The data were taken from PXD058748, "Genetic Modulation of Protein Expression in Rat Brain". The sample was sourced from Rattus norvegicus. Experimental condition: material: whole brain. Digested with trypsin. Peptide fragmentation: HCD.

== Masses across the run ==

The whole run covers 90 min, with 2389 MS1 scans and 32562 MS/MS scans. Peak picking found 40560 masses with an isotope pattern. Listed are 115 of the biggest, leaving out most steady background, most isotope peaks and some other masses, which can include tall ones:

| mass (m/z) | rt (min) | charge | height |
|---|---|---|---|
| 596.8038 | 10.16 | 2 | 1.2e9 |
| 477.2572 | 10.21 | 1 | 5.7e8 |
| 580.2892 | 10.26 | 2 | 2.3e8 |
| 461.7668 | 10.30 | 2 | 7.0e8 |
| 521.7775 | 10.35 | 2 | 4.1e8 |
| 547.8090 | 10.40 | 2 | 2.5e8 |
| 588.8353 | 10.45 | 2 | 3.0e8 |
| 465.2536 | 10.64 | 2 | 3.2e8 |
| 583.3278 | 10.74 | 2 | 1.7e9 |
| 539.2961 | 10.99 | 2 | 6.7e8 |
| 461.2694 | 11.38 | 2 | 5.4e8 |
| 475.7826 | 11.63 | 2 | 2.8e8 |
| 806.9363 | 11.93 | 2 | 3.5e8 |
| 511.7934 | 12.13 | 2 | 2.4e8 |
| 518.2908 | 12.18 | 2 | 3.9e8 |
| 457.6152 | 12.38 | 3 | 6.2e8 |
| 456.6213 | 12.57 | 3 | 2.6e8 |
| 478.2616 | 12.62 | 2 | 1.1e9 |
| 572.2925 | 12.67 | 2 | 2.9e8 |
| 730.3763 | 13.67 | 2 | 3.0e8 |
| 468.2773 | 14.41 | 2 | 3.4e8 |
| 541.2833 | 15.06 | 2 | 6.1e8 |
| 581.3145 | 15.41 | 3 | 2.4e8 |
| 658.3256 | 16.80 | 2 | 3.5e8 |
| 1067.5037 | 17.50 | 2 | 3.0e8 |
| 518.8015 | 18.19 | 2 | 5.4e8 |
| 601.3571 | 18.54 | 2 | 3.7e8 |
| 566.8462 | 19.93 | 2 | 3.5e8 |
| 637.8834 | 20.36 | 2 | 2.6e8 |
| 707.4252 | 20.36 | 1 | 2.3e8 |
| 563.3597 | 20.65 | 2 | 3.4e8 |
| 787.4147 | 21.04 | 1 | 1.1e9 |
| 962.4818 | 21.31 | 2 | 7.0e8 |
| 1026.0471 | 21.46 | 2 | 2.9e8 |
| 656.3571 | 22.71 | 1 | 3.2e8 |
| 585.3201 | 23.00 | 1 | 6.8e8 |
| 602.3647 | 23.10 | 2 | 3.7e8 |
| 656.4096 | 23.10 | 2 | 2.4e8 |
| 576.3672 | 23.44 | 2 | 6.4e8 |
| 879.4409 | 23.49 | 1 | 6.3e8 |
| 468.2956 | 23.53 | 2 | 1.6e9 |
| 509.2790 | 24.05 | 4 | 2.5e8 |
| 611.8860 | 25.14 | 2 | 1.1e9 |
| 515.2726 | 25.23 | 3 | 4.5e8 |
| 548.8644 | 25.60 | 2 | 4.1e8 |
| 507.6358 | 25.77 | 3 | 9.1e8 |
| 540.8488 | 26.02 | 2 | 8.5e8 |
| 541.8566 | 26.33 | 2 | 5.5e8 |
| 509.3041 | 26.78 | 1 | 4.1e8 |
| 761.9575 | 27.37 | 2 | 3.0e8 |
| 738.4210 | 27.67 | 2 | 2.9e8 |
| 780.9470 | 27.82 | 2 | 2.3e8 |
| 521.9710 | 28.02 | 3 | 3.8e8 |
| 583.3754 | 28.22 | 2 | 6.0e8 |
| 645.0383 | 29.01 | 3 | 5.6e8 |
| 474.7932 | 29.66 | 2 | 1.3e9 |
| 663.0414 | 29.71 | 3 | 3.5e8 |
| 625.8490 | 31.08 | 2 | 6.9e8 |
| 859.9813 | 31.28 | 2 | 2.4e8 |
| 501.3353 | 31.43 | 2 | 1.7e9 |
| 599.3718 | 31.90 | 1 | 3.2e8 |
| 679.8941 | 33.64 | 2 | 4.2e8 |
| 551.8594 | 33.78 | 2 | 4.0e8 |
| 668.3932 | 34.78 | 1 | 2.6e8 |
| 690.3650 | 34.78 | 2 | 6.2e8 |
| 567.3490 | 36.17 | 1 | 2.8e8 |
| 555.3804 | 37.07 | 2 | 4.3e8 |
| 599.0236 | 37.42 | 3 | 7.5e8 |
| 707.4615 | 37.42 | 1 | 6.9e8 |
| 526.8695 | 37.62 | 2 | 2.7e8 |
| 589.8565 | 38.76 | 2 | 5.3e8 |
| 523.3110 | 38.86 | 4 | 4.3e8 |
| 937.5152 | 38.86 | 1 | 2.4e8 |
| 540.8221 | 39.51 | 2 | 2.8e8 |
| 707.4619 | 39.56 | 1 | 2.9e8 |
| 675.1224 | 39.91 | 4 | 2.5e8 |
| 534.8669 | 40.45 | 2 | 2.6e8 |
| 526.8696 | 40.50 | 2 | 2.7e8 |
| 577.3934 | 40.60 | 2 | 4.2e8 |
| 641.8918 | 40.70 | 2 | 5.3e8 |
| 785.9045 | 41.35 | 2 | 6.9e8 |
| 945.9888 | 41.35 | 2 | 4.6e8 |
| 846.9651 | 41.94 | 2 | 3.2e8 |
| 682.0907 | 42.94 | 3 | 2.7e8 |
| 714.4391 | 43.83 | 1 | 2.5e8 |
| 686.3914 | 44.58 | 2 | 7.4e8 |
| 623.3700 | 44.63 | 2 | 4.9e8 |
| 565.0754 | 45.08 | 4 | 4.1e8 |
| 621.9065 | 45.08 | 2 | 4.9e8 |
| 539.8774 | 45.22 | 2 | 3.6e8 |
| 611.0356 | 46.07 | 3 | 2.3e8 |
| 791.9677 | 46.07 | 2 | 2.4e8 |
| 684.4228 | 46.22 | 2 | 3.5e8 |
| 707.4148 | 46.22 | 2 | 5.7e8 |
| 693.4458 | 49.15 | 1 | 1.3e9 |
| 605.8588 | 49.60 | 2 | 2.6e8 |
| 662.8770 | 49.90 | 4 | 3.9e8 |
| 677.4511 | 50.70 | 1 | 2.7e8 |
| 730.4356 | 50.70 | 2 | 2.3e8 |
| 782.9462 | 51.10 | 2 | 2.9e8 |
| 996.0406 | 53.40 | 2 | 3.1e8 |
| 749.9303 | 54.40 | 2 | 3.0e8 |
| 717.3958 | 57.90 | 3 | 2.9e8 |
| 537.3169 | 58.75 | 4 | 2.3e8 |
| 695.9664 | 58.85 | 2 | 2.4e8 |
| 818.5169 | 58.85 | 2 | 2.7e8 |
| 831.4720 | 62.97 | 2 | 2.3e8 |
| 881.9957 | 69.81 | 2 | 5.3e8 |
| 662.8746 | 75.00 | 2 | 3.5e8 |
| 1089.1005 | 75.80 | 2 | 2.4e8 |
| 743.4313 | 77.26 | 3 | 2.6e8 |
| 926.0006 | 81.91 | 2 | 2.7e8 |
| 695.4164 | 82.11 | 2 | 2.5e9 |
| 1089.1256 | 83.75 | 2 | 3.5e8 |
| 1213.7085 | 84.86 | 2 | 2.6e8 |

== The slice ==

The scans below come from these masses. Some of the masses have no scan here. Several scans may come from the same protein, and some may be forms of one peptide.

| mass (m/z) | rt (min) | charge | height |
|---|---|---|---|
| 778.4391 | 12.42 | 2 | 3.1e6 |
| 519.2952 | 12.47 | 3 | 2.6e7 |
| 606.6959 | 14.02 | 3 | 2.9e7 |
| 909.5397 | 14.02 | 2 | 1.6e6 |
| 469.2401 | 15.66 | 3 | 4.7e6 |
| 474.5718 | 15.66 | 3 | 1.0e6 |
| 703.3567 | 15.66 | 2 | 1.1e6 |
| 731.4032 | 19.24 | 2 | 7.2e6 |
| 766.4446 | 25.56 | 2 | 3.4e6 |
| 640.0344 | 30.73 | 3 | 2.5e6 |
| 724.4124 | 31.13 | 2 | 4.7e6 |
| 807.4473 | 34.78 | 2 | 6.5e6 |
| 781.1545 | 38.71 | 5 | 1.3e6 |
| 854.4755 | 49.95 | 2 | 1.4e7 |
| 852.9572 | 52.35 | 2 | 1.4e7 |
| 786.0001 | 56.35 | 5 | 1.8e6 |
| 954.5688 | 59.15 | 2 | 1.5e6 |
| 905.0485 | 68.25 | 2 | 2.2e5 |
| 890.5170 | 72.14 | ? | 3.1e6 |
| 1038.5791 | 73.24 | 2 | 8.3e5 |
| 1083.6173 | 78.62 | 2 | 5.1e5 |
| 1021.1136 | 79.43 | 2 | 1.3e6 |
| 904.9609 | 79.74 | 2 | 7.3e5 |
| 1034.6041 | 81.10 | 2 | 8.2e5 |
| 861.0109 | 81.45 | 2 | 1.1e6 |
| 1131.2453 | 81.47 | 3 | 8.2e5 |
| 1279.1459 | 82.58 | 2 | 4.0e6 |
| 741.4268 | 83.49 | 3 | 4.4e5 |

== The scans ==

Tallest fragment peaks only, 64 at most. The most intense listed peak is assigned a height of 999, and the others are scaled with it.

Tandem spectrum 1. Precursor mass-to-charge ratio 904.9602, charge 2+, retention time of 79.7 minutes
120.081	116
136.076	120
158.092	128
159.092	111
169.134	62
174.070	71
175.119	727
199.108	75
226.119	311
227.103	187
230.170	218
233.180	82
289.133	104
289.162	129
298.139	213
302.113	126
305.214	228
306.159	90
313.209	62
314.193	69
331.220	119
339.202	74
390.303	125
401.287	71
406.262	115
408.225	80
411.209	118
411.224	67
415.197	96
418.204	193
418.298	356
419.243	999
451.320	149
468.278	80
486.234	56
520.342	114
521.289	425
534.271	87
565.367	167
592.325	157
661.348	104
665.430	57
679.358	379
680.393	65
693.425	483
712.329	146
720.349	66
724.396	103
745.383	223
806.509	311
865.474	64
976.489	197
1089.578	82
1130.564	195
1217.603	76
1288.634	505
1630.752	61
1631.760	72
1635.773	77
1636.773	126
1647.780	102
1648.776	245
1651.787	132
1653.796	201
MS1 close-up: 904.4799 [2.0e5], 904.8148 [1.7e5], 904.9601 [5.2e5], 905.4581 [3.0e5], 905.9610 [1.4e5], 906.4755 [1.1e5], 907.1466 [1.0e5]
Identified fragments: 175.119 = y1 +R, 306.159 = y2 +M, 419.243 = y3 +I, 534.271 = y4 +D, 720.349 = y5 +W, 1130.564 = y9, 1217.603 = y10 +S, 1288.634 = y11 +A, 406.262 = b1 +(tmtpro)-T, 521.289 = b2 +D, 592.325 = b3 +A, 679.358 = b4 +S, 976.489 = b7 +PEA, 1089.578 = b8 +L, 158.092 = y1-NH3, 289.133 = y2-NH3, 661.348 = b4-H2O, 199.108 = internal PE-CO, 227.103 = internal PE, 298.139 = internal PEA, 302.113 = internal WD, 411.224 = internal PEAL, 415.197 = internal LWD, 486.234 = internal ALWD, 712.329 = internal PEALWD, 159.092 = imm. W, 305.214 = whole tag
Ranking:
* (tmtpro)-TDASPEALWDIMR	99%
From: tRNA (guanine(26)-N(2))-dimethyltransferase (Trmt1, A0A140UHW6)

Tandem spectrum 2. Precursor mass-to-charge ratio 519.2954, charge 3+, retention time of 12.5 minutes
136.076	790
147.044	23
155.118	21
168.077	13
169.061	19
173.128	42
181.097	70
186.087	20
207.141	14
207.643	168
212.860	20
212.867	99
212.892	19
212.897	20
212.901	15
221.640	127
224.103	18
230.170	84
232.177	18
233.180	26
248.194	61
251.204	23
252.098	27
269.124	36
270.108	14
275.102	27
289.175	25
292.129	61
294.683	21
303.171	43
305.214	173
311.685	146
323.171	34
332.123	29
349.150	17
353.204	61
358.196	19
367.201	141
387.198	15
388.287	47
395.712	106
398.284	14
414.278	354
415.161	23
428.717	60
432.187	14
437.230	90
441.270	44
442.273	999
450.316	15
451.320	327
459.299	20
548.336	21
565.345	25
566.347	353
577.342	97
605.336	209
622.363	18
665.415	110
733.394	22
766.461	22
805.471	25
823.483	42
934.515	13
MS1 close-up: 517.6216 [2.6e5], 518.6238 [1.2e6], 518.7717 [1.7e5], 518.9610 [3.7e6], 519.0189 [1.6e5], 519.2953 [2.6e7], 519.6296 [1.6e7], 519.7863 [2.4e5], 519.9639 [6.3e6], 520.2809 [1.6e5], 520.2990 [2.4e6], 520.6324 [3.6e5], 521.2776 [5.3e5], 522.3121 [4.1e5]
Identified fragments: 451.320 = y1 +K(tmtpro), 566.347 = y2 +D, 665.415 = y3 +V, 766.461 = y4 +T, 823.483 = y5 +G, 442.273 = b1 +(tmtpro)-H, 221.640 = b1^2, 605.336 = b2 +Y, 303.171 = b2^2, 733.394 = b3 +Q, 367.201 = b3^2, 395.712 = b4^2 +G, 548.336 = y2-H2O, 805.471 = y5-H2O, 934.515 = y6-NH3, 358.196 = b3-H2O^2, 387.198 = b4-NH3^2, 437.230 = b5-H2O^2, 414.278 = a1, 577.342 = a2, 186.087 = internal QG, 292.129 = internal YQ, 349.150 = internal YQG, 136.076 = imm. Y, 305.214 = whole tag
Ranking:
* (tmtpro)-HYQGTVDK(tmtpro)	99%
From: Syntaxin-binding protein 1 (Stxbp1, P61765)

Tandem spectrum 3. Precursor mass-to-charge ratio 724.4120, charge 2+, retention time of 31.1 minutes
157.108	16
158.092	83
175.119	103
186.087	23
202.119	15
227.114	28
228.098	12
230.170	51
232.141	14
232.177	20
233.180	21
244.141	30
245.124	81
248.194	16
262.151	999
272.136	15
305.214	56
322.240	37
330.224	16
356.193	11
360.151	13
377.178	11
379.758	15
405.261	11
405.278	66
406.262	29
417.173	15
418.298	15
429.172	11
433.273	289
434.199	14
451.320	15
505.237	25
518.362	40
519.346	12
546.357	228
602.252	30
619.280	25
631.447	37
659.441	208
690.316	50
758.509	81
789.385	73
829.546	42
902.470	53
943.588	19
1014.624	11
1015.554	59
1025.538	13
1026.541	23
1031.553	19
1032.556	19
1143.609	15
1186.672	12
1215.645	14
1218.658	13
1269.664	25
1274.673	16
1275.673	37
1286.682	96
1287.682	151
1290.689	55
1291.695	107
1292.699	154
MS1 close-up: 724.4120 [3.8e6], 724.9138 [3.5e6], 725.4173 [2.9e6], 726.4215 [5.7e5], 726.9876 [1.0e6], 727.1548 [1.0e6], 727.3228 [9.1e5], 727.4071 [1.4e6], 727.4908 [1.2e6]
Identified fragments: 175.119 = y1 +R, 262.151 = y2 +S, 377.178 = y3 +D, 434.199 = y4 +G, 505.237 = y5 +A, 619.280 = y6 +N, 690.316 = y7 +A, 789.385 = y8 +V, 902.470 = y9 +I, 1015.554 = y10 +L, 433.273 = b1 +(tmtpro)-Q, 546.357 = b2 +L, 659.441 = b3 +I, 758.509 = b4 +V, 829.546 = b5 +A, 943.588 = b6 +N, 1014.624 = b7 +A, 1186.672 = b9 +GD, 157.108 = y1-H2O, 158.092 = y1-NH3, 244.141 = y2-H2O, 245.124 = y2-NH3, 360.151 = y3-NH3, 417.173 = y4-NH3, 602.252 = y6-NH3, 405.278 = a1, 518.362 = a2, 631.447 = a3, 186.087 = internal AN, 356.193 = internal VANA, 305.214 = whole tag
Ranking:
* (tmtpro)-QLIVANAGDSR	99%
From: Protein phosphatase 1G (Ppm1g, F1LNI5)

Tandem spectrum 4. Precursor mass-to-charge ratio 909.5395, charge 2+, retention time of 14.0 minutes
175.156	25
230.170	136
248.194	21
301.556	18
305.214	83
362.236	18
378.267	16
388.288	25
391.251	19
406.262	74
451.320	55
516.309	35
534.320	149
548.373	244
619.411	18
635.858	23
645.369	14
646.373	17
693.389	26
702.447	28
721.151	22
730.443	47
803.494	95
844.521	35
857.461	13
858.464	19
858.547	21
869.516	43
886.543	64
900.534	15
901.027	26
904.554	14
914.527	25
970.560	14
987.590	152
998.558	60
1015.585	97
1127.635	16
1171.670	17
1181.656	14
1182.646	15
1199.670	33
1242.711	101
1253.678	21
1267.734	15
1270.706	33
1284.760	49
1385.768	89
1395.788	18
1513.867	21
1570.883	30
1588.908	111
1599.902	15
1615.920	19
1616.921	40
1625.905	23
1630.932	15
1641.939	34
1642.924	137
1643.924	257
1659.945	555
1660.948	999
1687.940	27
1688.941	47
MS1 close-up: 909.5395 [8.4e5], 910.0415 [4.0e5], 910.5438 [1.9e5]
Identified fragments: 451.320 = y1 +K(tmtpro), 548.373 = y2 +P, 619.411 = y3 +A, 803.494 = y5 +PS, 1284.760 = y9, 406.262 = b1 +(tmtpro)-T, 534.320 = b2 +Q, 730.443 = b4 +PV, 886.543 = b5 +R, 1015.585 = b6 +E, 1199.670 = b8 +PS, 1270.706 = b9 +A, 635.858 = b9^2, 914.527 = y6-H2O, 1267.734 = y9-NH3, 1395.788 = y10-NH3, 516.309 = b2-H2O, 869.516 = b5-NH3, 998.558 = b6-NH3, 1181.656 = b8-H2O, 1182.646 = b8-NH3, 1253.678 = b9-NH3, 378.267 = a1, 702.447 = a4, 858.547 = a5, 987.590 = a6, 1171.670 = a8, 1242.711 = a9, 900.534 = parent-H2O^2, 901.027 = parent-NH3^2, 305.214 = whole tag
Ranking:
* (tmtpro)-TQPVREPSAPK(tmtpro)	99%
From: Neural cell adhesion molecule 1 (Ncam1, P13596)

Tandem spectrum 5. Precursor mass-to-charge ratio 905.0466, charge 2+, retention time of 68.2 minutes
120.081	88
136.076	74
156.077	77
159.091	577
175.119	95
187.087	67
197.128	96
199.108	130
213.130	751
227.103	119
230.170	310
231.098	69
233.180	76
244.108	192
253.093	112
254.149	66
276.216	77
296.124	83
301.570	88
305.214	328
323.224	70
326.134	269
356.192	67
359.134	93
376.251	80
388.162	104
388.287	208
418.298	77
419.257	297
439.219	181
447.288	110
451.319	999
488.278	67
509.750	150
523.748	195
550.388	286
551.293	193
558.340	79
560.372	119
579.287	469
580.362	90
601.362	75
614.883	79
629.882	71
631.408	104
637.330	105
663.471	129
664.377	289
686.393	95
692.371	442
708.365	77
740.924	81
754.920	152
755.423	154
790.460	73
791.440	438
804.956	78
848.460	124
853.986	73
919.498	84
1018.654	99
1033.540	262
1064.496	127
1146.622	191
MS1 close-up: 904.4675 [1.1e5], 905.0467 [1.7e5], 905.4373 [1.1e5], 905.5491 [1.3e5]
Identified fragments: 451.319 = y1 +K(tmtpro), 550.388 = y2 +V, 663.471 = y3 +L, 1018.654 = y7, 419.257 = b1 +(tmtpro)-N, 579.287 = b2 +C(cam), 692.371 = b3 +L, 791.440 = b4 +V, 848.460 = b5 +G, 919.498 = b6 +A, 1033.540 = b7 +N, 1146.622 = b8 +L, 551.293 = a2, 664.377 = a3, 356.192 = internal GANL, 305.214 = whole tag
Ranking:
* (tmtpro)-NC(cam)LVGANLLVK(tmtpro)	99%
From: NT-3 growth factor receptor (Ntrk3, Q03351)

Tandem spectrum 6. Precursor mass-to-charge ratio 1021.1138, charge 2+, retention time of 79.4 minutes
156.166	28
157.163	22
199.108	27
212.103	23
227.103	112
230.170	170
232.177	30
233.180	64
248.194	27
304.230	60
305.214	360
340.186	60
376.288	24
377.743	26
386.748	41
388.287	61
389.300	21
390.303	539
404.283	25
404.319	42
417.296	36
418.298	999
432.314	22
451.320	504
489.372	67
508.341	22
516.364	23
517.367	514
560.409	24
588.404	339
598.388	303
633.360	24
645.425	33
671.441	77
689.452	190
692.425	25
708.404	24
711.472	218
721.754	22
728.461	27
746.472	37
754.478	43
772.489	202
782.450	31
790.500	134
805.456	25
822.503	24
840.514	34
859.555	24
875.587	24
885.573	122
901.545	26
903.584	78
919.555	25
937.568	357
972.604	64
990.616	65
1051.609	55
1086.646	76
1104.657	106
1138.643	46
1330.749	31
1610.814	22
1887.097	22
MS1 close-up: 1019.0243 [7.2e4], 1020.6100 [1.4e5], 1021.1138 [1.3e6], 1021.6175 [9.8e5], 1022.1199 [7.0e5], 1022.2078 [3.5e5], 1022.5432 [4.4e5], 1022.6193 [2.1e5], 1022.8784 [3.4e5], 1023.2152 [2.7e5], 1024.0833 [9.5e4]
Identified fragments: 451.320 = y1 +K(tmtpro), 598.388 = y2 +F, 711.472 = y3 +L, 840.514 = y4 +E, 937.568 = y5 +P, 1051.609 = y6 +N, 1138.643 = y7 +S, 418.298 = b1 +(tmtpro)-I, 517.367 = b2 +V, 588.404 = b3 +A, 689.452 = b4 +T, 790.500 = b5 +T, 903.584 = b6 +L, 990.616 = b7 +S, 1104.657 = b8 +N, 1330.749 = b10 +PE, 822.503 = y4-H2O, 919.555 = y5-H2O, 671.441 = b4-H2O, 772.489 = b5-H2O, 885.573 = b6-H2O, 972.604 = b7-H2O, 1086.646 = b8-H2O, 390.303 = a1, 489.372 = a2, 560.409 = a3, 875.587 = a6, 199.108 = internal PE-CO, 212.103 = internal NP, 227.103 = internal PE, 340.186 = internal PEL, 305.214 = whole tag
Ranking:
* (tmtpro)-IVATTLSNPELFK(tmtpro)	99%
From: Aspartate aminotransferase, cytoplasmic (Got1, P13221)

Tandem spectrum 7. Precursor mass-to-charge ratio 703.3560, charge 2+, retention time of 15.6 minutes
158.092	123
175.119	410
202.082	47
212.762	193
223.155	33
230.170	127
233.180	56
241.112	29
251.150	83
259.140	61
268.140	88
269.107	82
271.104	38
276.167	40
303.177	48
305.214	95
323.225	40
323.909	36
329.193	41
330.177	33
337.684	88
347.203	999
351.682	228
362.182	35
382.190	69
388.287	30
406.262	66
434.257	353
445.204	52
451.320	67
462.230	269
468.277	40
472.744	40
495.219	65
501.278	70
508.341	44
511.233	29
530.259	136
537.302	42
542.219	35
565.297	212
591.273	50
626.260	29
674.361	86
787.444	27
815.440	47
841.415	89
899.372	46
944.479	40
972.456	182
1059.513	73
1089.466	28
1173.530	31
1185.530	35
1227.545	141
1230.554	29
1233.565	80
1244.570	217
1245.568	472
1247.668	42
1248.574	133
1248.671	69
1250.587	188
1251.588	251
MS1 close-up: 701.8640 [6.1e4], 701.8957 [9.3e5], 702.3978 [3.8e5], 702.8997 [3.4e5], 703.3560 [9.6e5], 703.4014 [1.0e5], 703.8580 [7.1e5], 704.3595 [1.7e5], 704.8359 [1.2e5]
Identified fragments: 175.119 = y1 +R, 276.167 = y2 +T, 347.203 = y3 +A, 462.230 = y4 +D, 591.273 = y5 +E, 841.415 = y7 +HL, 972.456 = y8 +M, 434.257 = b1 +(tmtpro)-E, 565.297 = b2 +M, 815.440 = b4 +HL, 944.479 = b5 +E, 472.744 = b5^2, 1059.513 = b6 +D, 530.259 = b6^2, 158.092 = y1-NH3, 259.140 = y2-NH3, 329.193 = y3-H2O, 330.177 = y3-NH3, 445.204 = y4-NH3, 406.262 = a1, 537.302 = a2, 674.361 = a3, 787.444 = a4, 223.155 = internal HL-CO, 241.112 = internal MH-CO, 251.150 = internal HL, 269.107 = internal MH, 382.190 = internal MHL, 495.219 = internal HLED, 511.233 = internal MHLE, 305.214 = whole tag
Ranking:
* (tmtpro)-EMHLEDATR	99%
From: Rho guanine nucleotide exchange factor 33 (Arhgef33, A0ABK0L5X8)

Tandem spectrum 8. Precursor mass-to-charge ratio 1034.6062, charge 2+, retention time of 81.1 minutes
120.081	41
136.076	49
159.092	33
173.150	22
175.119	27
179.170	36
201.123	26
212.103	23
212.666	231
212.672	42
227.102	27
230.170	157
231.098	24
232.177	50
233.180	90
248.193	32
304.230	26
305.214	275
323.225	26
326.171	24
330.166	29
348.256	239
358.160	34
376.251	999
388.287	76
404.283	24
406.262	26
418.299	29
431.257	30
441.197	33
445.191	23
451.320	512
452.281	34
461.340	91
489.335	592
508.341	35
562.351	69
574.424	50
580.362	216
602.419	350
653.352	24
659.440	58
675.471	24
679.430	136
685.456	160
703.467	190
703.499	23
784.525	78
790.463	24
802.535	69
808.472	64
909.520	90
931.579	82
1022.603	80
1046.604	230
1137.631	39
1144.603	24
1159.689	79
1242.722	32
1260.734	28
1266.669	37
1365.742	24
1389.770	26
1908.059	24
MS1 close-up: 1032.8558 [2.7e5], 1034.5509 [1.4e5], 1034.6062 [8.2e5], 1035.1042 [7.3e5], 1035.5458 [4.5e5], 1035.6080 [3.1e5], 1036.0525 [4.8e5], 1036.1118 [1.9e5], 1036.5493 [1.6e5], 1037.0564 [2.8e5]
Identified fragments: 451.320 = y1 +K(tmtpro), 580.362 = y2 +E, 679.430 = y3 +V, 808.472 = y4 +E, 909.520 = y5 +T, 1022.603 = y6 +L, 1137.631 = y7 +D, 1266.669 = y8 +E, 1365.742 = y9 +V, 376.251 = b1 +(tmtpro)-A, 489.335 = b2 +I, 602.419 = b3 +L, 703.467 = b4 +T, 802.535 = b5 +V, 931.579 = b6 +E, 1046.604 = b7 +D, 1159.689 = b8 +L, 1260.734 = b9 +T, 1389.770 = b10 +E, 562.351 = y2-H2O, 790.463 = y4-H2O, 685.456 = b4-H2O, 784.525 = b5-H2O, 1242.722 = b9-H2O, 348.256 = a1, 461.340 = a2, 574.424 = a3, 675.471 = a4, 201.123 = internal TV, 231.098 = internal TE, 330.166 = internal TVE, 358.160 = internal EDL, 445.191 = internal TVED, 305.214 = whole tag
Ranking:
* (tmtpro)-AILTVEDLTEVEK(tmtpro)	99%
From: Capping protein regulator and myosin 1 linker 1 (Carmil1, A0A8I6A2B1)

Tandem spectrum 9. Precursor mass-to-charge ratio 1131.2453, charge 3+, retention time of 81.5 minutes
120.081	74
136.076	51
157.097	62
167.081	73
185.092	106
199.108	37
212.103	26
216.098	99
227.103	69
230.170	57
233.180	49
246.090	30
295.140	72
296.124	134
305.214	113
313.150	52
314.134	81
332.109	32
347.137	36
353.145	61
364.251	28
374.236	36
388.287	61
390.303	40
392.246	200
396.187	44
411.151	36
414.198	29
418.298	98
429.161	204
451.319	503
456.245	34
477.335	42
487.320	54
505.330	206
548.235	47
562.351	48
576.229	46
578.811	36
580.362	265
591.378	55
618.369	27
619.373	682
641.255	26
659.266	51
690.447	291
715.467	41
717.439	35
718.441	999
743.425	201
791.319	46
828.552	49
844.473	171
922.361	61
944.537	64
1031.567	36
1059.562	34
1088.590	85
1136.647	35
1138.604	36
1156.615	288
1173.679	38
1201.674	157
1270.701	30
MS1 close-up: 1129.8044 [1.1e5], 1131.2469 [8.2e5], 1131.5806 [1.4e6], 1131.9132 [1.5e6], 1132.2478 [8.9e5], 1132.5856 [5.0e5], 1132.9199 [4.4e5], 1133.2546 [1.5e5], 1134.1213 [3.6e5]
Identified fragments: 451.319 = y1 +K(tmtpro), 580.362 = y2 +E, 743.425 = y3 +Y, 844.473 = y4 +T, 1059.562 = y6 +SQ, 1156.615 = y7 +P, 578.811 = y7^2, 392.246 = b1 +(tmtpro)-S, 505.330 = b2 +I, 619.373 = b3 +N, 718.441 = b4 +V, 944.537 = b6 +PE, 1031.567 = b7 +S, 1088.590 = b8 +G, 1201.674 = b9 +L, 562.351 = y2-H2O, 1138.604 = y7-H2O, 487.320 = b2-H2O, 364.251 = a1, 477.335 = a2, 591.378 = a3, 690.447 = a4, 1173.679 = a9, 157.097 = internal PS-CO, 167.081 = internal PS-H2O, 185.092 = internal PS, 199.108 = internal PE-CO, 216.098 = internal TN, 227.103 = internal PE, 246.090 = internal NM, 295.140 = internal PSQ-H2O, 296.124 = internal PES-H2O, 313.150 = internal PSQ, 314.134 = internal PES, 332.109 = internal SED, 347.137 = internal TNM, 414.198 = internal PSQT, 429.161 = internal PSED, 576.229 = internal PSEDF, 120.081 = imm. F, 136.076 = imm. Y, 305.214 = whole tag
Ranking:
* (tmtpro)-SINVPESGLPSEDFTNMLPSQTYEK(tmtpro)	99%
From: Rho guanine nucleotide exchange factor 33 (Arhgef33, A0ABK0L5X8)

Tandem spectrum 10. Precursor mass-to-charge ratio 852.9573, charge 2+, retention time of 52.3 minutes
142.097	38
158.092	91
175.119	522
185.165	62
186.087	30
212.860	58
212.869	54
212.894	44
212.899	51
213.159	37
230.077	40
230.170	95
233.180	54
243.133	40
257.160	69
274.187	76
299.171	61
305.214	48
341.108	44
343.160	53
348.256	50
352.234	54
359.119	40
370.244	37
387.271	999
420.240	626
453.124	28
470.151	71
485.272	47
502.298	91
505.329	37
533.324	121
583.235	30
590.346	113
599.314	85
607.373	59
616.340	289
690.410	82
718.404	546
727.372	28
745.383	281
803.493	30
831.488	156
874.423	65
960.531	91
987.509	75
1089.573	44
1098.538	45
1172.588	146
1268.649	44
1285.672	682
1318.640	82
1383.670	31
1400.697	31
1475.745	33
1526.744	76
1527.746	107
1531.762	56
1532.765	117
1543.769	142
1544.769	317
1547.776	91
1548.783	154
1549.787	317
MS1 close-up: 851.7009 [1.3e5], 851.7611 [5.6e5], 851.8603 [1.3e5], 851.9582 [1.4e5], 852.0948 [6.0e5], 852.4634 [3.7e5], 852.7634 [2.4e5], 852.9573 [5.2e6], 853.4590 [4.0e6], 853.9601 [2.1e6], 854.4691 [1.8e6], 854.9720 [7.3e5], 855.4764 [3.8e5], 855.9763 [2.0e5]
Identified fragments: 175.119 = y1 +R, 274.187 = y2 +V, 387.271 = y3 +L, 502.298 = y4 +D, 616.340 = y5 +N, 745.383 = y6 +E, 874.423 = y7 +E, 987.509 = y8 +I, 1172.588 = y10 +GQ, 1285.672 = y11 +L, 420.240 = b1 +(tmtpro)-D, 533.324 = b2 +L, 590.346 = b3 +G, 718.404 = b4 +Q, 831.488 = b5 +I, 960.531 = b6 +E, 1089.573 = b7 +E, 1318.640 = b9 +ND, 158.092 = y1-NH3, 257.160 = y2-NH3, 370.244 = y3-NH3, 485.272 = y4-NH3, 599.314 = y5-NH3, 727.372 = y6-H2O, 1098.538 = y9-NH3, 1268.649 = y11-NH3, 505.329 = a2, 690.410 = a4, 803.493 = a5, 185.165 = internal LV-CO, 186.087 = internal GQ, 213.159 = internal LV, 230.077 = internal ND, 243.133 = internal IE, 299.171 = internal LGQ, 341.108 = internal END-H2O, 343.160 = internal NDL, 359.119 = internal END, 305.214 = whole tag
Ranking:
* (tmtpro)-DLGQIEENDLVR	99%
From: Disco-interacting protein 2 homolog B (Dip2b, A0ABK0M0J6)

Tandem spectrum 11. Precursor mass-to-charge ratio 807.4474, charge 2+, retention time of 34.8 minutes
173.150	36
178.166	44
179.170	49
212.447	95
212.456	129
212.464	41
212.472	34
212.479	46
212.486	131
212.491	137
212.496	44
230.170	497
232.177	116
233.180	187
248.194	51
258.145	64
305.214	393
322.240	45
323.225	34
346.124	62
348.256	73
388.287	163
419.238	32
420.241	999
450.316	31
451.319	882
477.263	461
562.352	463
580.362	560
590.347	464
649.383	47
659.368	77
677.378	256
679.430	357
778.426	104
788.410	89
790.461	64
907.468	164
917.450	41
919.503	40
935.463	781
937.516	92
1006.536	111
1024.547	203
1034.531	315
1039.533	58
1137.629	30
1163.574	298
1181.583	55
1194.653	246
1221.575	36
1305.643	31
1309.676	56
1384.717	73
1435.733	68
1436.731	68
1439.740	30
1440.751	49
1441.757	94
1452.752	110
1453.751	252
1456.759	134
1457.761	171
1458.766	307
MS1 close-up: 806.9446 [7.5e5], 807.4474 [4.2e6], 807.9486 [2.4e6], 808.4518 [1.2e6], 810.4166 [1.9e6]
Identified fragments: 451.319 = y1 +K(tmtpro), 580.362 = y2 +E, 679.430 = y3 +V, 937.516 = y5 +EE, 1024.547 = y6 +S, 1137.629 = y7 +L, 1194.653 = y8 +G, 420.241 = b1 +(tmtpro)-D, 477.263 = b2 +G, 590.347 = b3 +L, 677.378 = b4 +S, 935.463 = b6 +EE, 1034.531 = b7 +V, 1163.574 = b8 +E, 790.461 = y4-H2O, 919.503 = y5-H2O, 1006.536 = y6-H2O, 659.368 = b4-H2O, 788.410 = b5-H2O, 917.450 = b6-H2O, 562.352 = a3, 649.383 = a4, 907.468 = a6, 258.145 = internal GLS, 346.124 = internal SEE, 305.214 = whole tag
Ranking:
* (tmtpro)-DGLSEEVEK(tmtpro)	99%
From: Endoplasmic reticulum membrane adapter protein XK (Xk, Q5GH61)

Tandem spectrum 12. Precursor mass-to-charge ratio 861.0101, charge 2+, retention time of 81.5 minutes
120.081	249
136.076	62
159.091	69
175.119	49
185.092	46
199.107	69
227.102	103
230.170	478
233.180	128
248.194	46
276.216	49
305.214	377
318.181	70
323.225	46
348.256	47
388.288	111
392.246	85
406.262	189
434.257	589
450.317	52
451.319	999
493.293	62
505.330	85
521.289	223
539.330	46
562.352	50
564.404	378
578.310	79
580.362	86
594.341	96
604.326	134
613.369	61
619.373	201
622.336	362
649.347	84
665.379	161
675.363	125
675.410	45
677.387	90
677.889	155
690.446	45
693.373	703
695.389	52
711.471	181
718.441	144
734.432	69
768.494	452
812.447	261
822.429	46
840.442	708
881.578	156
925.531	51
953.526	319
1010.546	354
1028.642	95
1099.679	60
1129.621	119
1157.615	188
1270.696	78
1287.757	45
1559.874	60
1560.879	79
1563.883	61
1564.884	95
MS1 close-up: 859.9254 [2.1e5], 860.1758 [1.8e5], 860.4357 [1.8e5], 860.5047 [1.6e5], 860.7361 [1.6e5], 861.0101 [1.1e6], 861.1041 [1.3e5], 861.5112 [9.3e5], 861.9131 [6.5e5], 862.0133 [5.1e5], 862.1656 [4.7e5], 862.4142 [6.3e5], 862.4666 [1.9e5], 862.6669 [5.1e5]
Identified fragments: 451.319 = y1 +K(tmtpro), 564.404 = y2 +L, 711.471 = y3 +F, 768.494 = y4 +G, 881.578 = y5 +L, 1028.642 = y6 +F, 1099.679 = y7 +A, 1287.757 = y9 +ST, 434.257 = b1 +(tmtpro)-E, 521.289 = b2 +S, 622.336 = b3 +T, 693.373 = b4 +A, 840.442 = b5 +F, 953.526 = b6 +L, 1010.546 = b7 +G, 1157.615 = b8 +F, 1270.696 = b9 +L, 604.326 = b3-H2O, 675.363 = b4-H2O, 822.429 = b5-H2O, 406.262 = a1, 493.293 = a2, 594.341 = a3, 665.379 = a4, 812.447 = a5, 925.531 = a6, 1129.621 = a8, 318.181 = internal FLG, 120.081 = imm. F, 305.214 = whole tag
Ranking:
* (tmtpro)-ESTAFLGFLK(tmtpro)	99%
From: Autophagy-related protein 9A (Atg9a, Q5FWU3)

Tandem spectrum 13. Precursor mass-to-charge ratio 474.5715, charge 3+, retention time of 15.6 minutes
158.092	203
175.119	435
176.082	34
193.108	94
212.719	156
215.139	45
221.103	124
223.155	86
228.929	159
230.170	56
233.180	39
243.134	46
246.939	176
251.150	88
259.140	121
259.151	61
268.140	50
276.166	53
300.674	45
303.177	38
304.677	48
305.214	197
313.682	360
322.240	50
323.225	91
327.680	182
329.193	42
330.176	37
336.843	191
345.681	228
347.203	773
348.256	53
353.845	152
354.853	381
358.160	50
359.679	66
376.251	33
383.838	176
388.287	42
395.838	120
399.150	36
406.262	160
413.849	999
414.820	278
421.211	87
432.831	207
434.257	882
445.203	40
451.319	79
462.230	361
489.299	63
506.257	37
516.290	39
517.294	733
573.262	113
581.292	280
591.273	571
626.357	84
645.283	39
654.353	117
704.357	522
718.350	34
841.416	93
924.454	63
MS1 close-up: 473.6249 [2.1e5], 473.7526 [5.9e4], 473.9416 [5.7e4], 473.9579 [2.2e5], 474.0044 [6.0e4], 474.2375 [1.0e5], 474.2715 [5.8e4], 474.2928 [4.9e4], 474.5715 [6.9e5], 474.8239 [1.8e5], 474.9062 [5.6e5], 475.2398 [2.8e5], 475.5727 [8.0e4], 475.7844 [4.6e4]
Against scan 7, this peptide measures about 16.00 Da heavier. Shared peaks include that scan's b1, y1, y2, y3, y4, y5 and y7. Shifted by that mass: that scan's b2 to 581.292.
Identified fragments: 175.119 = y1 +R, 276.166 = y2 +T, 347.203 = y3 +A, 462.230 = y4 +D, 591.273 = y5 +E, 704.357 = y6 +L, 841.416 = y7 +H, 421.211 = y7^2, 434.257 = b1 +(tmtpro)-E, 581.292 = b2 +M(ox), 718.350 = b3 +H, 359.679 = b3^2, 158.092 = y1-NH3, 259.140 = y2-NH3, 329.193 = y3-H2O, 330.176 = y3-NH3, 445.203 = y4-NH3, 573.262 = y5-H2O, 924.454 = y8-CH4SO, 517.294 = b2-CH4SO, 654.353 = b3-CH4SO, 406.262 = a1, 215.139 = internal LE-CO, 223.155 = internal HL-CO, 243.134 = internal LE, 251.150 = internal HL, 358.160 = internal LED, 305.214 = whole tag
Ranking:
* (tmtpro)-EM(ox)HLEDATR	99%
From: Rho guanine nucleotide exchange factor 33 (Arhgef33, A0ABK0L5X8)

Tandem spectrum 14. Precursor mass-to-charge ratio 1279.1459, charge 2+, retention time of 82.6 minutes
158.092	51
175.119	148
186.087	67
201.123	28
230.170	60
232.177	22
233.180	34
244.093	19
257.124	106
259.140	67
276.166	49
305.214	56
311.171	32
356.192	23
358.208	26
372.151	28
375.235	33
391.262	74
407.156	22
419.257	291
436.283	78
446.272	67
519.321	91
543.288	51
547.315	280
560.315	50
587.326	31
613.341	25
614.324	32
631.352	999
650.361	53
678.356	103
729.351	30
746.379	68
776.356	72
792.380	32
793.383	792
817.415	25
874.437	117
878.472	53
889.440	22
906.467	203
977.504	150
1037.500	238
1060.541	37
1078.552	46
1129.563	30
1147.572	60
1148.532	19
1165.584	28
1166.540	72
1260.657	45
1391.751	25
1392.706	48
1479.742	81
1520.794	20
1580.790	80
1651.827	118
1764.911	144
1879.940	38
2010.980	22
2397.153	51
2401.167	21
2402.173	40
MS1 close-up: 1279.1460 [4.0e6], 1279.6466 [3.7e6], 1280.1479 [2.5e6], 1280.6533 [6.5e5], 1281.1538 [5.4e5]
Identified fragments: 175.119 = y1 +R, 276.166 = y2 +T, 375.235 = y3 +V, 446.272 = y4 +A, 560.315 = y5 +N, 631.352 = y6 +A, 746.379 = y7 +D, 817.415 = y8 +A, 874.437 = y9 +G, 1037.500 = y10 +Y, 1166.540 = y11 +E, 1392.706 = y13 +LL, 1479.742 = y14 +S, 1580.790 = y15 +T, 1651.827 = y16 +A, 1764.911 = y17 +I, 1879.940 = y18 +D, 2010.980 = y19 +M, 419.257 = b1 +(tmtpro)-N, 547.315 = b2 +Q, 678.356 = b3 +M, 793.383 = b4 +D, 906.467 = b5 +I, 977.504 = b6 +A, 1078.552 = b7 +T, 1165.584 = b8 +S, 1391.751 = b10 +LL, 1520.794 = b11 +E, 158.092 = y1-NH3, 259.140 = y2-NH3, 358.208 = y3-NH3, 543.288 = y5-NH3, 613.341 = y6-H2O, 614.324 = y6-NH3, 729.351 = y7-NH3, 1148.532 = y11-H2O, 776.356 = b4-NH3, 889.440 = b5-NH3, 1060.541 = b7-H2O, 1147.572 = b8-H2O, 1260.657 = b9-H2O, 391.262 = a1, 519.321 = a2, 650.361 = a3, 878.472 = a5, 186.087 = internal AN, 201.123 = internal SL, 244.093 = internal GAD, 257.124 = internal ANA, 356.192 = internal ANAV, 372.151 = internal ADAN, 407.156 = internal YGAD, 305.214 = whole tag
Ranking:
* (tmtpro)-NQMDIATSLLEYGADANAVTR	99%
From: Ankyrin-3 (Ank3, O70511)

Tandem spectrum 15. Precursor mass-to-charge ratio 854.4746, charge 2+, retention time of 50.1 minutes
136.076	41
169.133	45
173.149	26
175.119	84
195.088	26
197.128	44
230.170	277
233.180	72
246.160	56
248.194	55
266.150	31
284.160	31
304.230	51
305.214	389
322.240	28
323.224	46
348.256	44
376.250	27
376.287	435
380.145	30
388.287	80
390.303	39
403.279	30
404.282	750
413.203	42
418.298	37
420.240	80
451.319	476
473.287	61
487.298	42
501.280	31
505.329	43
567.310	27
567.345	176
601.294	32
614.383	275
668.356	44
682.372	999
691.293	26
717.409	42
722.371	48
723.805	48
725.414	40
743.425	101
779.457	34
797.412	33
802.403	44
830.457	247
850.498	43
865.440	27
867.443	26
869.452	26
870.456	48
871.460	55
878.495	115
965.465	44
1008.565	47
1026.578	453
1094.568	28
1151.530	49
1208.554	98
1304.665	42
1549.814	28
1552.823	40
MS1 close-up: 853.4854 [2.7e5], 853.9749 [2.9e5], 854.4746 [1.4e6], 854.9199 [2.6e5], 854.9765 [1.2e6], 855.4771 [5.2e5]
Identified fragments: 451.319 = y1 +K(tmtpro), 614.383 = y2 +Y, 743.425 = y3 +E, 830.457 = y4 +S, 1026.578 = y6 +PV, 1304.665 = y8 +YD, 404.282 = b1 +(tmtpro)-V, 567.345 = b2 +Y, 682.372 = b3 +D, 878.495 = b5 +PV, 1094.568 = b7 +SE, 725.414 = y3-H2O, 1008.565 = y6-H2O, 376.287 = a1, 850.498 = a5, 169.133 = internal PV-CO, 197.128 = internal PV, 266.150 = internal PVS-H2O, 284.160 = internal PVS, 380.145 = internal SEY, 413.203 = internal PVSE, 136.076 = imm. Y, 305.214 = whole tag
Ranking:
* (tmtpro)-VYDPVSEYK(tmtpro)	99%
From: phosphatidylinositol-3,5-bisphosphate 3-phosphatase (Mtmr1, A0A8I5Y1D5)

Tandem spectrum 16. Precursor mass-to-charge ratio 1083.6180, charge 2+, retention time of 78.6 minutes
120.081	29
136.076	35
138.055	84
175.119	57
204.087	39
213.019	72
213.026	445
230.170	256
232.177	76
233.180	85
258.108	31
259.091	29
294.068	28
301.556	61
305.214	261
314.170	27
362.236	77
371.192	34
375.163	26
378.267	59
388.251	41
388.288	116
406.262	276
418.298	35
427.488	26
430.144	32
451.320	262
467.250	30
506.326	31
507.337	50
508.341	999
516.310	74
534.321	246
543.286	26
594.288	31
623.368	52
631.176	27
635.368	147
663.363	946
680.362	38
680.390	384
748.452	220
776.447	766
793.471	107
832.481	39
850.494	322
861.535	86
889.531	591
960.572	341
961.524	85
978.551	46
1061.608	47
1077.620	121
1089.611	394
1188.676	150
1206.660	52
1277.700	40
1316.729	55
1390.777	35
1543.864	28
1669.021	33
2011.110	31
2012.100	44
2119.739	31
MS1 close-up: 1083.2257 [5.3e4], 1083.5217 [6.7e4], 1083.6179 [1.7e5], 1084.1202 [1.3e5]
Identified fragments: 451.320 = y1 +K(tmtpro), 508.341 = y2 +G, 623.368 = y3 +D, 680.390 = y4 +G, 793.471 = y5 +L, 850.494 = y6 +G, 978.551 = y7 +Q, 1077.620 = y8 +V, 1206.660 = y9 +E, 1277.700 = y10 +A, 1390.777 = y11 +L, 406.262 = b1 +(tmtpro)-T, 534.321 = b2 +Q, 663.363 = b3 +E, 776.447 = b4 +L, 889.531 = b5 +L, 960.572 = b6 +A, 1089.611 = b7 +E, 1188.676 = b8 +V, 1316.729 = b9 +Q, 1543.864 = b12 +GLG, 832.481 = y6-H2O, 961.524 = y7-NH3, 516.310 = b2-H2O, 378.267 = a1, 506.326 = a2, 635.368 = a3, 748.452 = a4, 861.535 = a5, 1061.608 = a7, 258.108 = internal QE, 314.170 = internal LAE, 371.192 = internal QEL, 305.214 = whole tag
Ranking:
* (tmtpro)-TQELLAEVQGLGDGK(tmtpro)	99%
From: Pleckstrin homology domain-containing family O member 1 (Plekho1, Q5BJM5)

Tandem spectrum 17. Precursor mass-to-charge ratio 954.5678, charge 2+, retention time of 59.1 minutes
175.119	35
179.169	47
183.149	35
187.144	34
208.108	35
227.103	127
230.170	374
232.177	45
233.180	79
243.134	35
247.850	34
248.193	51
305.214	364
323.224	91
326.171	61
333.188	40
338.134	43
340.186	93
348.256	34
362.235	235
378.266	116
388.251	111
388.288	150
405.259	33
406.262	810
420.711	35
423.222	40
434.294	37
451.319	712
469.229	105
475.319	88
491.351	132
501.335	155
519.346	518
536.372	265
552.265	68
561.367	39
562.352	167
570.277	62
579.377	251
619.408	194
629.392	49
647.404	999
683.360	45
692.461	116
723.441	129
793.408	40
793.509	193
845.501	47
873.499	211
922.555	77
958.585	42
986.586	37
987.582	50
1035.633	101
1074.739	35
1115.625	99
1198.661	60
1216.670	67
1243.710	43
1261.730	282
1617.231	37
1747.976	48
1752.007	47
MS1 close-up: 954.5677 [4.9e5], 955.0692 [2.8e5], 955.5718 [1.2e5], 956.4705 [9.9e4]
Identified fragments: 451.319 = y1 +K(tmtpro), 579.377 = y2 +Q, 692.461 = y3 +L, 793.509 = y4 +T, 922.555 = y5 +E, 1035.633 = y6 +L, 1261.730 = y8 +PE, 406.262 = b1 +(tmtpro)-T, 519.346 = b2 +L, 647.404 = b3 +Q, 873.499 = b5 +PE, 986.586 = b6 +L, 1115.625 = b7 +E, 1216.670 = b8 +T, 434.294 = y1-NH3, 561.367 = y2-H2O, 562.352 = y2-NH3, 1243.710 = y8-H2O, 501.335 = b2-H2O, 629.392 = b3-H2O, 1198.661 = b8-H2O, 378.266 = a1, 491.351 = a2, 619.408 = a3, 845.501 = a5, 958.585 = a6, 227.103 = internal PE, 243.134 = internal EL, 340.186 = internal PEL, 469.229 = internal PELE, 570.277 = internal PELET, 683.360 = internal PELETL, 305.214 = whole tag
Ranking:
* (tmtpro)-TLQPELETLQK(tmtpro)	99%
From: Golgin B1 (Golgb1, G3V6A8)

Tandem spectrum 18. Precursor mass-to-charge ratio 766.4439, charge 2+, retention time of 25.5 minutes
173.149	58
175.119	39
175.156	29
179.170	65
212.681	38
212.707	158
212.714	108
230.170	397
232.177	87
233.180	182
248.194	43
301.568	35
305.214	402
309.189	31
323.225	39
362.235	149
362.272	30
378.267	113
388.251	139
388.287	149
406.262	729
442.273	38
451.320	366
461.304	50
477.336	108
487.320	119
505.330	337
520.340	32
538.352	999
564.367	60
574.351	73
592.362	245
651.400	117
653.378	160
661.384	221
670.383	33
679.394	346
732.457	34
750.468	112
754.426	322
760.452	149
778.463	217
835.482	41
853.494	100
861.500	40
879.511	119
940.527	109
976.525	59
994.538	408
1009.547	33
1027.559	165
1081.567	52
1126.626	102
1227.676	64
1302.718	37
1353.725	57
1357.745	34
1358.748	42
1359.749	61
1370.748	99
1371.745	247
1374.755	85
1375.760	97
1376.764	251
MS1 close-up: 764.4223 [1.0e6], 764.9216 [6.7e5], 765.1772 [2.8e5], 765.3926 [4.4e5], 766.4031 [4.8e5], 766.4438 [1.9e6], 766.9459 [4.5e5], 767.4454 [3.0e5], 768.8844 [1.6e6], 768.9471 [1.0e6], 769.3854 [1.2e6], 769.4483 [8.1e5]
Identified fragments: 451.320 = y1 +K(tmtpro), 538.352 = y2 +S, 653.378 = y3 +D, 754.426 = y4 +T, 853.494 = y5 +V, 940.527 = y6 +S, 1027.559 = y7 +S, 1126.626 = y8 +V, 406.262 = b1 +(tmtpro)-T, 505.330 = b2 +V, 592.362 = b3 +S, 679.394 = b4 +S, 778.463 = b5 +V, 879.511 = b6 +T, 994.538 = b7 +D, 1081.567 = b8 +S, 520.340 = y2-H2O, 835.482 = y5-H2O, 1009.547 = y7-H2O, 487.320 = b2-H2O, 574.351 = b3-H2O, 661.384 = b4-H2O, 760.452 = b5-H2O, 861.500 = b6-H2O, 976.525 = b7-H2O, 378.267 = a1, 477.336 = a2, 564.367 = a3, 651.400 = a4, 750.468 = a5, 305.214 = whole tag
Ranking:
* (tmtpro)-TVSSVTDSK(tmtpro)	99%
From: Melanoma-associated antigen D1 (Maged2, A0A0G2K8U1)

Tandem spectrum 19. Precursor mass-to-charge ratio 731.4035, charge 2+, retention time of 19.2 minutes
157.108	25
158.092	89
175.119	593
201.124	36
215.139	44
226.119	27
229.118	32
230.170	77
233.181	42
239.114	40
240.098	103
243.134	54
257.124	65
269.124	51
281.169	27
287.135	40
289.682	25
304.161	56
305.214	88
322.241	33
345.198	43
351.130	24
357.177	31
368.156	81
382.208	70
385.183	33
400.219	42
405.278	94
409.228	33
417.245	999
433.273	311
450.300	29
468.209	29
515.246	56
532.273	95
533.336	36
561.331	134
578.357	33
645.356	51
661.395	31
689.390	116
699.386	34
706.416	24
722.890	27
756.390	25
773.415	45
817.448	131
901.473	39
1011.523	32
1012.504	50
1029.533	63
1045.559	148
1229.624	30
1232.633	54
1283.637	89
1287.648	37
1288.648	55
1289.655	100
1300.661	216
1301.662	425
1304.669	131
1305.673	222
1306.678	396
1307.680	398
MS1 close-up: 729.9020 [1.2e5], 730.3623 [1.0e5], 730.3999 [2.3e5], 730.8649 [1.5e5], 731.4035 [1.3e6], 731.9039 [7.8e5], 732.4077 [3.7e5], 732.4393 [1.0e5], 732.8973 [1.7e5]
Identified fragments: 175.119 = y1 +R, 304.161 = y2 +E, 417.245 = y3 +L, 532.273 = y4 +D, 645.356 = y5 +L, 773.415 = y6 +Q, 901.473 = y7 +Q, 1029.533 = y8 +Q, 433.273 = b1 +(tmtpro)-Q, 561.331 = b2 +Q, 689.390 = b3 +Q, 817.448 = b4 +Q, 1045.559 = b6 +LD, 157.108 = y1-H2O, 158.092 = y1-NH3, 287.135 = y2-NH3, 400.219 = y3-NH3, 515.246 = y4-NH3, 756.390 = y6-NH3, 1011.523 = y8-H2O, 1012.504 = y8-NH3, 405.278 = a1, 533.336 = a2, 661.395 = a3, 722.890 = parent-NH3^2, 201.124 = internal LD-CO, 215.139 = internal LE-CO, 229.118 = internal LD, 243.134 = internal LE, 257.124 = internal QQ, 357.177 = internal QLD, 385.183 = internal QQQ, 305.214 = whole tag
Ranking:
* (tmtpro)-QQQQLDLER	99%
From: Protein piccolo (Pclo, Q9JKS6)

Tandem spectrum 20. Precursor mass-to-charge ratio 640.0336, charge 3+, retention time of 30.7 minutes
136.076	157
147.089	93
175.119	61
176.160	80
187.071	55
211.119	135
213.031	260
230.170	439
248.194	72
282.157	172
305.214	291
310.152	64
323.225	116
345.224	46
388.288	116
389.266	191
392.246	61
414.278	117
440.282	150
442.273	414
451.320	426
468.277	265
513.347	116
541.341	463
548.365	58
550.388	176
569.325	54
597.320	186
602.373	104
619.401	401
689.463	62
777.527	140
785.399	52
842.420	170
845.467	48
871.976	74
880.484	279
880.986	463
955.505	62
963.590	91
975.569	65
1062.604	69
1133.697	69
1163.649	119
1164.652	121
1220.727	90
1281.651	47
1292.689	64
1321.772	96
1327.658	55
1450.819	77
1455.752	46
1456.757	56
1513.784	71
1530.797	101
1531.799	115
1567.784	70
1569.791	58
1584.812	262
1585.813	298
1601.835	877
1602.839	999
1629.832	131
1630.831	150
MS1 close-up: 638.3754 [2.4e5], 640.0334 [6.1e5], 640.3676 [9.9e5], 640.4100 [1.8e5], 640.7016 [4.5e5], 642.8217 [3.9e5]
Identified fragments: 451.320 = y1 +K(tmtpro), 550.388 = y2 +V, 777.527 = y4 +AR, 389.266 = y4^2, 963.590 = y6 +GE, 1133.697 = y8 +GI, 1220.727 = y9 +S, 1321.772 = y10 +T, 1450.819 = y11 +E, 468.277 = b1 +(tmtpro)-Y, 597.320 = b2 +E, 785.399 = b4 +TS, 842.420 = b5 +G, 955.505 = b6 +I, 689.463 = y3-NH3, 440.282 = a1, 569.325 = a2, 136.076 = imm. Y, 305.214 = whole tag
Ranking:
* (tmtpro)-YETSGIGEARVK(tmtpro)	99%
From: Syntaxin-binding protein 1 (Stxbp1, P61765)

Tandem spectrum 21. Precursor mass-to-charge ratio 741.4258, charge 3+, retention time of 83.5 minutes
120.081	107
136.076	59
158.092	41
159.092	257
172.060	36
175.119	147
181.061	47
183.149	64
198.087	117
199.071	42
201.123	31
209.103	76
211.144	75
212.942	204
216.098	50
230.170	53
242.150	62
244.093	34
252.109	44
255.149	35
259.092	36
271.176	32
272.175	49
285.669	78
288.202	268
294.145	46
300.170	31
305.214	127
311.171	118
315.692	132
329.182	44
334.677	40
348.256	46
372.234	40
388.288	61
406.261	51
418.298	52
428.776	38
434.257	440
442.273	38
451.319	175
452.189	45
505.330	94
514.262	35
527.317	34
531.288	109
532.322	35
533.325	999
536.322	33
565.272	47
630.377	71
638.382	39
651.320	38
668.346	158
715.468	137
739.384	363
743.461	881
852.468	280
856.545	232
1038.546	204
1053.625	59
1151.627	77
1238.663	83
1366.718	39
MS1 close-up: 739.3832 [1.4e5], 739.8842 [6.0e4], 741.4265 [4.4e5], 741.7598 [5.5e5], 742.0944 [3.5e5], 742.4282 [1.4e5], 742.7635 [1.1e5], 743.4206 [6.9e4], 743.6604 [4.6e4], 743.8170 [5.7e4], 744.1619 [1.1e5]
Identified fragments: 175.119 = y1 +R, 288.202 = y2 +I, 531.288 = y4 +NE, 668.346 = y5 +H, 334.677 = y5^2, 739.384 = y6 +A, 852.468 = y7 +L, 1038.546 = y8 +W, 1151.627 = y9 +L, 1238.663 = y10 +S, 1366.718 = y11 +Q, 434.257 = b1 +(tmtpro)-E, 533.325 = b2 +V, 630.377 = b3 +P, 743.461 = b4 +L, 856.545 = b5 +L, 158.092 = y1-NH3, 271.176 = y2-NH3, 514.262 = y4-NH3, 651.320 = y5-NH3, 1053.625 = b7-H2O, 406.261 = a1, 505.330 = a2, 715.468 = a4, 183.149 = internal PL-CO, 198.087 = internal QS-H2O, 201.123 = internal SL, 209.103 = internal AH, 211.144 = internal PL, 216.098 = internal QS, 242.150 = internal LQ, 244.093 = internal NE, 252.109 = internal HN, 272.175 = internal LW-CO, 300.170 = internal LW, 311.171 = internal LQS-H2O, 329.182 = internal LQS, 452.189 = internal AHNE, 159.092 = imm. W, 305.214 = whole tag
Ranking:
* (tmtpro)-EVPLLQSLWLAHNEIR	99%
From: Immunoglobulin superfamily containing leucine-rich repeat (Islr, A0ABK0L7S8)

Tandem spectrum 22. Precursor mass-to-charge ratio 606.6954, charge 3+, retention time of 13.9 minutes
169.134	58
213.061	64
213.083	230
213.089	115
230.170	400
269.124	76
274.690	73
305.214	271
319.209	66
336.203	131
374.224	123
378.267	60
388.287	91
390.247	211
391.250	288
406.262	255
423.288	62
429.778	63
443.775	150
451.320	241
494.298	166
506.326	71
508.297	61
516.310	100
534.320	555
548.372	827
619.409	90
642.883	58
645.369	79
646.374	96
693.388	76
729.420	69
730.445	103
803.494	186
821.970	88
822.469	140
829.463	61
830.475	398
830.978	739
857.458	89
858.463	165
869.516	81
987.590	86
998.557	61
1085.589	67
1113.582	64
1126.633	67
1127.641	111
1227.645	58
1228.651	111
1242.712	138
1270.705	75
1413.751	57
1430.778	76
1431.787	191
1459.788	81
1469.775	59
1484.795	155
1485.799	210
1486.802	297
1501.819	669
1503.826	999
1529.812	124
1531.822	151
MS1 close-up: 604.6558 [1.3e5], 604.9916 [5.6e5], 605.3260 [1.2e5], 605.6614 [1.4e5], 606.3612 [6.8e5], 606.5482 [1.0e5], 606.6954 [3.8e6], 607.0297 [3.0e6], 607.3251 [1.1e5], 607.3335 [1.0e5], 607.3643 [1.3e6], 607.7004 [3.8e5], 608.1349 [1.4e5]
The same neutral mass as scan 4, at another charge and at about the same time. The peaks in common include that scan's b1, b2, b4, b9, y1, y2, y3 and y5.
Identified fragments: 451.320 = y1 +K(tmtpro), 548.372 = y2 +P, 274.690 = y2^2, 619.409 = y3 +A, 803.494 = y5 +PS, 642.883 = y9^2, 406.262 = b1 +(tmtpro)-T, 534.320 = b2 +Q, 730.445 = b4 +PV, 443.775 = b5^2 +R, 508.297 = b6^2 +E, 1270.705 = b9 +PSA, 516.310 = b2-H2O, 869.516 = b5-NH3, 998.557 = b6-NH3, 378.267 = a1, 506.326 = a2, 1242.712 = a9, 305.214 = whole tag
Ranking:
* (tmtpro)-TQPVREPSAPK(tmtpro)	99%
From: Neural cell adhesion molecule 1 (Ncam1, P13596)

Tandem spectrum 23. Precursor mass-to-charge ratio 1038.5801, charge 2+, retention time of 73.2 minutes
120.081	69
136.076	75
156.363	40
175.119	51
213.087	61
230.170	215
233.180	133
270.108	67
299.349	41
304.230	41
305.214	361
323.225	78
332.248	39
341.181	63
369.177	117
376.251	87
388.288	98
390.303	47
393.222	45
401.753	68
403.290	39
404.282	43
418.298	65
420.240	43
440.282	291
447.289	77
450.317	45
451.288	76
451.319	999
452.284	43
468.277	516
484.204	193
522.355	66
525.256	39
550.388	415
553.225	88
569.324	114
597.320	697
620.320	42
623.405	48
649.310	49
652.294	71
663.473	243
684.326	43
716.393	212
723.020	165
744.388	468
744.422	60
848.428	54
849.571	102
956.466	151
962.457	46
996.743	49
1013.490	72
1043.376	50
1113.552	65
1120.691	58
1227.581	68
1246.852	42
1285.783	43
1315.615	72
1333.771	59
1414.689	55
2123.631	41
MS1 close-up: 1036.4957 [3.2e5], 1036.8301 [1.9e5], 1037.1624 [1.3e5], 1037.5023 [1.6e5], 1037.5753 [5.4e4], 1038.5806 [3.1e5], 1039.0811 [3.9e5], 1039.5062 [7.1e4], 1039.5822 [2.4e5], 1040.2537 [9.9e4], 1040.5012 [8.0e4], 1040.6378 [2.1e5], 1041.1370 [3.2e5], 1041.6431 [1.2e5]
Identified fragments: 451.319 = y1 +K(tmtpro), 550.388 = y2 +V, 663.473 = y3 +I, 849.571 = y5 +SV, 1120.691 = y8 +GVD, 468.277 = b1 +(tmtpro)-Y, 597.320 = b2 +E, 744.388 = b3 +F, 956.466 = b5 +PD, 1013.490 = b6 +G, 1227.581 = b8 +VD, 440.282 = a1, 569.324 = a2, 716.393 = a3, 213.087 = internal PD, 270.108 = internal PDG, 369.177 = internal PDGV, 484.204 = internal PDGVD, 120.081 = imm. F, 136.076 = imm. Y, 305.214 = whole tag
Ranking:
* (tmtpro)-YEFPDGVDSVIVK(tmtpro)	99%
From: SID1 transmembrane family member 2 (Sidt2, D3ZEH5)

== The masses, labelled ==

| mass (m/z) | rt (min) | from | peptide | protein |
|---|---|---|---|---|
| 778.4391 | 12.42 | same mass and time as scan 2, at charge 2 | (tmtpro)-HYQGTVDK(tmtpro) | Stxbp1 |
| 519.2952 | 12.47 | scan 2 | (tmtpro)-HYQGTVDK(tmtpro) | Stxbp1 |
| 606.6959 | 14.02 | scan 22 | (tmtpro)-TQPVREPSAPK(tmtpro) | Ncam1 |
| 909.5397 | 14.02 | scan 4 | (tmtpro)-TQPVREPSAPK(tmtpro) | Ncam1 |
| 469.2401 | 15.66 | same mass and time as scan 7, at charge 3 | (tmtpro)-EMHLEDATR | Arhgef33 |
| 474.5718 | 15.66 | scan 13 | (tmtpro)-EM(ox)HLEDATR | Arhgef33 |
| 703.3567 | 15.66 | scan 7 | (tmtpro)-EMHLEDATR | Arhgef33 |
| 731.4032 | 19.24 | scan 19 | (tmtpro)-QQQQLDLER | Pclo |
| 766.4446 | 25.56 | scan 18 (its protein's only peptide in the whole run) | (tmtpro)-TVSSVTDSK(tmtpro) | Maged2 (rests on one peptide) |
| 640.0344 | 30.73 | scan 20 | (tmtpro)-YETSGIGEARVK(tmtpro) | Stxbp1 |
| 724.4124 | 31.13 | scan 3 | (tmtpro)-QLIVANAGDSR | Ppm1g |
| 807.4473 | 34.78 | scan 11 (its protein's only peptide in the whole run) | (tmtpro)-DGLSEEVEK(tmtpro) | Xk (rests on one peptide) |
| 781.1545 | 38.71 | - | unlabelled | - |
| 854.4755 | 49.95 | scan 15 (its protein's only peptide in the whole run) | (tmtpro)-VYDPVSEYK(tmtpro) | Mtmr1 (rests on one peptide) |
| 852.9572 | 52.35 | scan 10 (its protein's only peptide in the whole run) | (tmtpro)-DLGQIEENDLVR | Dip2b (rests on one peptide) |
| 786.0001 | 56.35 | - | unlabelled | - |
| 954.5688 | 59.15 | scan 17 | (tmtpro)-TLQPELETLQK(tmtpro) | Golgb1 |
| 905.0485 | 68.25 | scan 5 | (tmtpro)-NC(cam)LVGANLLVK(tmtpro) | Ntrk3 |
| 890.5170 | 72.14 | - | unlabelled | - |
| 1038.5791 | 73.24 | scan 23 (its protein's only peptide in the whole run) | (tmtpro)-YEFPDGVDSVIVK(tmtpro) | Sidt2 (rests on one peptide) |
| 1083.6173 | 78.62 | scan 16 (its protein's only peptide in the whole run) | (tmtpro)-TQELLAEVQGLGDGK(tmtpro) | Plekho1 (rests on one peptide) |
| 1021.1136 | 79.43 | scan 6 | (tmtpro)-IVATTLSNPELFK(tmtpro) | Got1 |
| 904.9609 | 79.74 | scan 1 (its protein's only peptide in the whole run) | (tmtpro)-TDASPEALWDIMR | Trmt1 (rests on one peptide) |
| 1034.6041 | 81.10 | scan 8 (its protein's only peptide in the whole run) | (tmtpro)-AILTVEDLTEVEK(tmtpro) | Carmil1 (rests on one peptide) |
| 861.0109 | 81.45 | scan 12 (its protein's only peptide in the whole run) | (tmtpro)-ESTAFLGFLK(tmtpro) | Atg9a (rests on one peptide) |
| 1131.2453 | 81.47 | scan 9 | (tmtpro)-SINVPESGLPSEDFTNMLPSQTYEK(tmtpro) | Arhgef33 |
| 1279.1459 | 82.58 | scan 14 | (tmtpro)-NQMDIATSLLEYGADANAVTR | Ank3 |
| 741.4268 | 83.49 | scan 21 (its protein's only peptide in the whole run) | (tmtpro)-EVPLLQSLWLAHNEIR | Islr (rests on one peptide) |

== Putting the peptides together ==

- Scans 2 and 20: 2 peptides of Syntaxin-binding protein 1 (Stxbp1, P61765). These scans cover residues 266-277 and 357-364 of its 594 residues.
- Scans 7, 9 and 13: 2 peptides of Rho guanine nucleotide exchange factor 33 (Arhgef33, A0ABK0L5X8). These scans cover residues 150-174 and 793-801 of its 874 residues.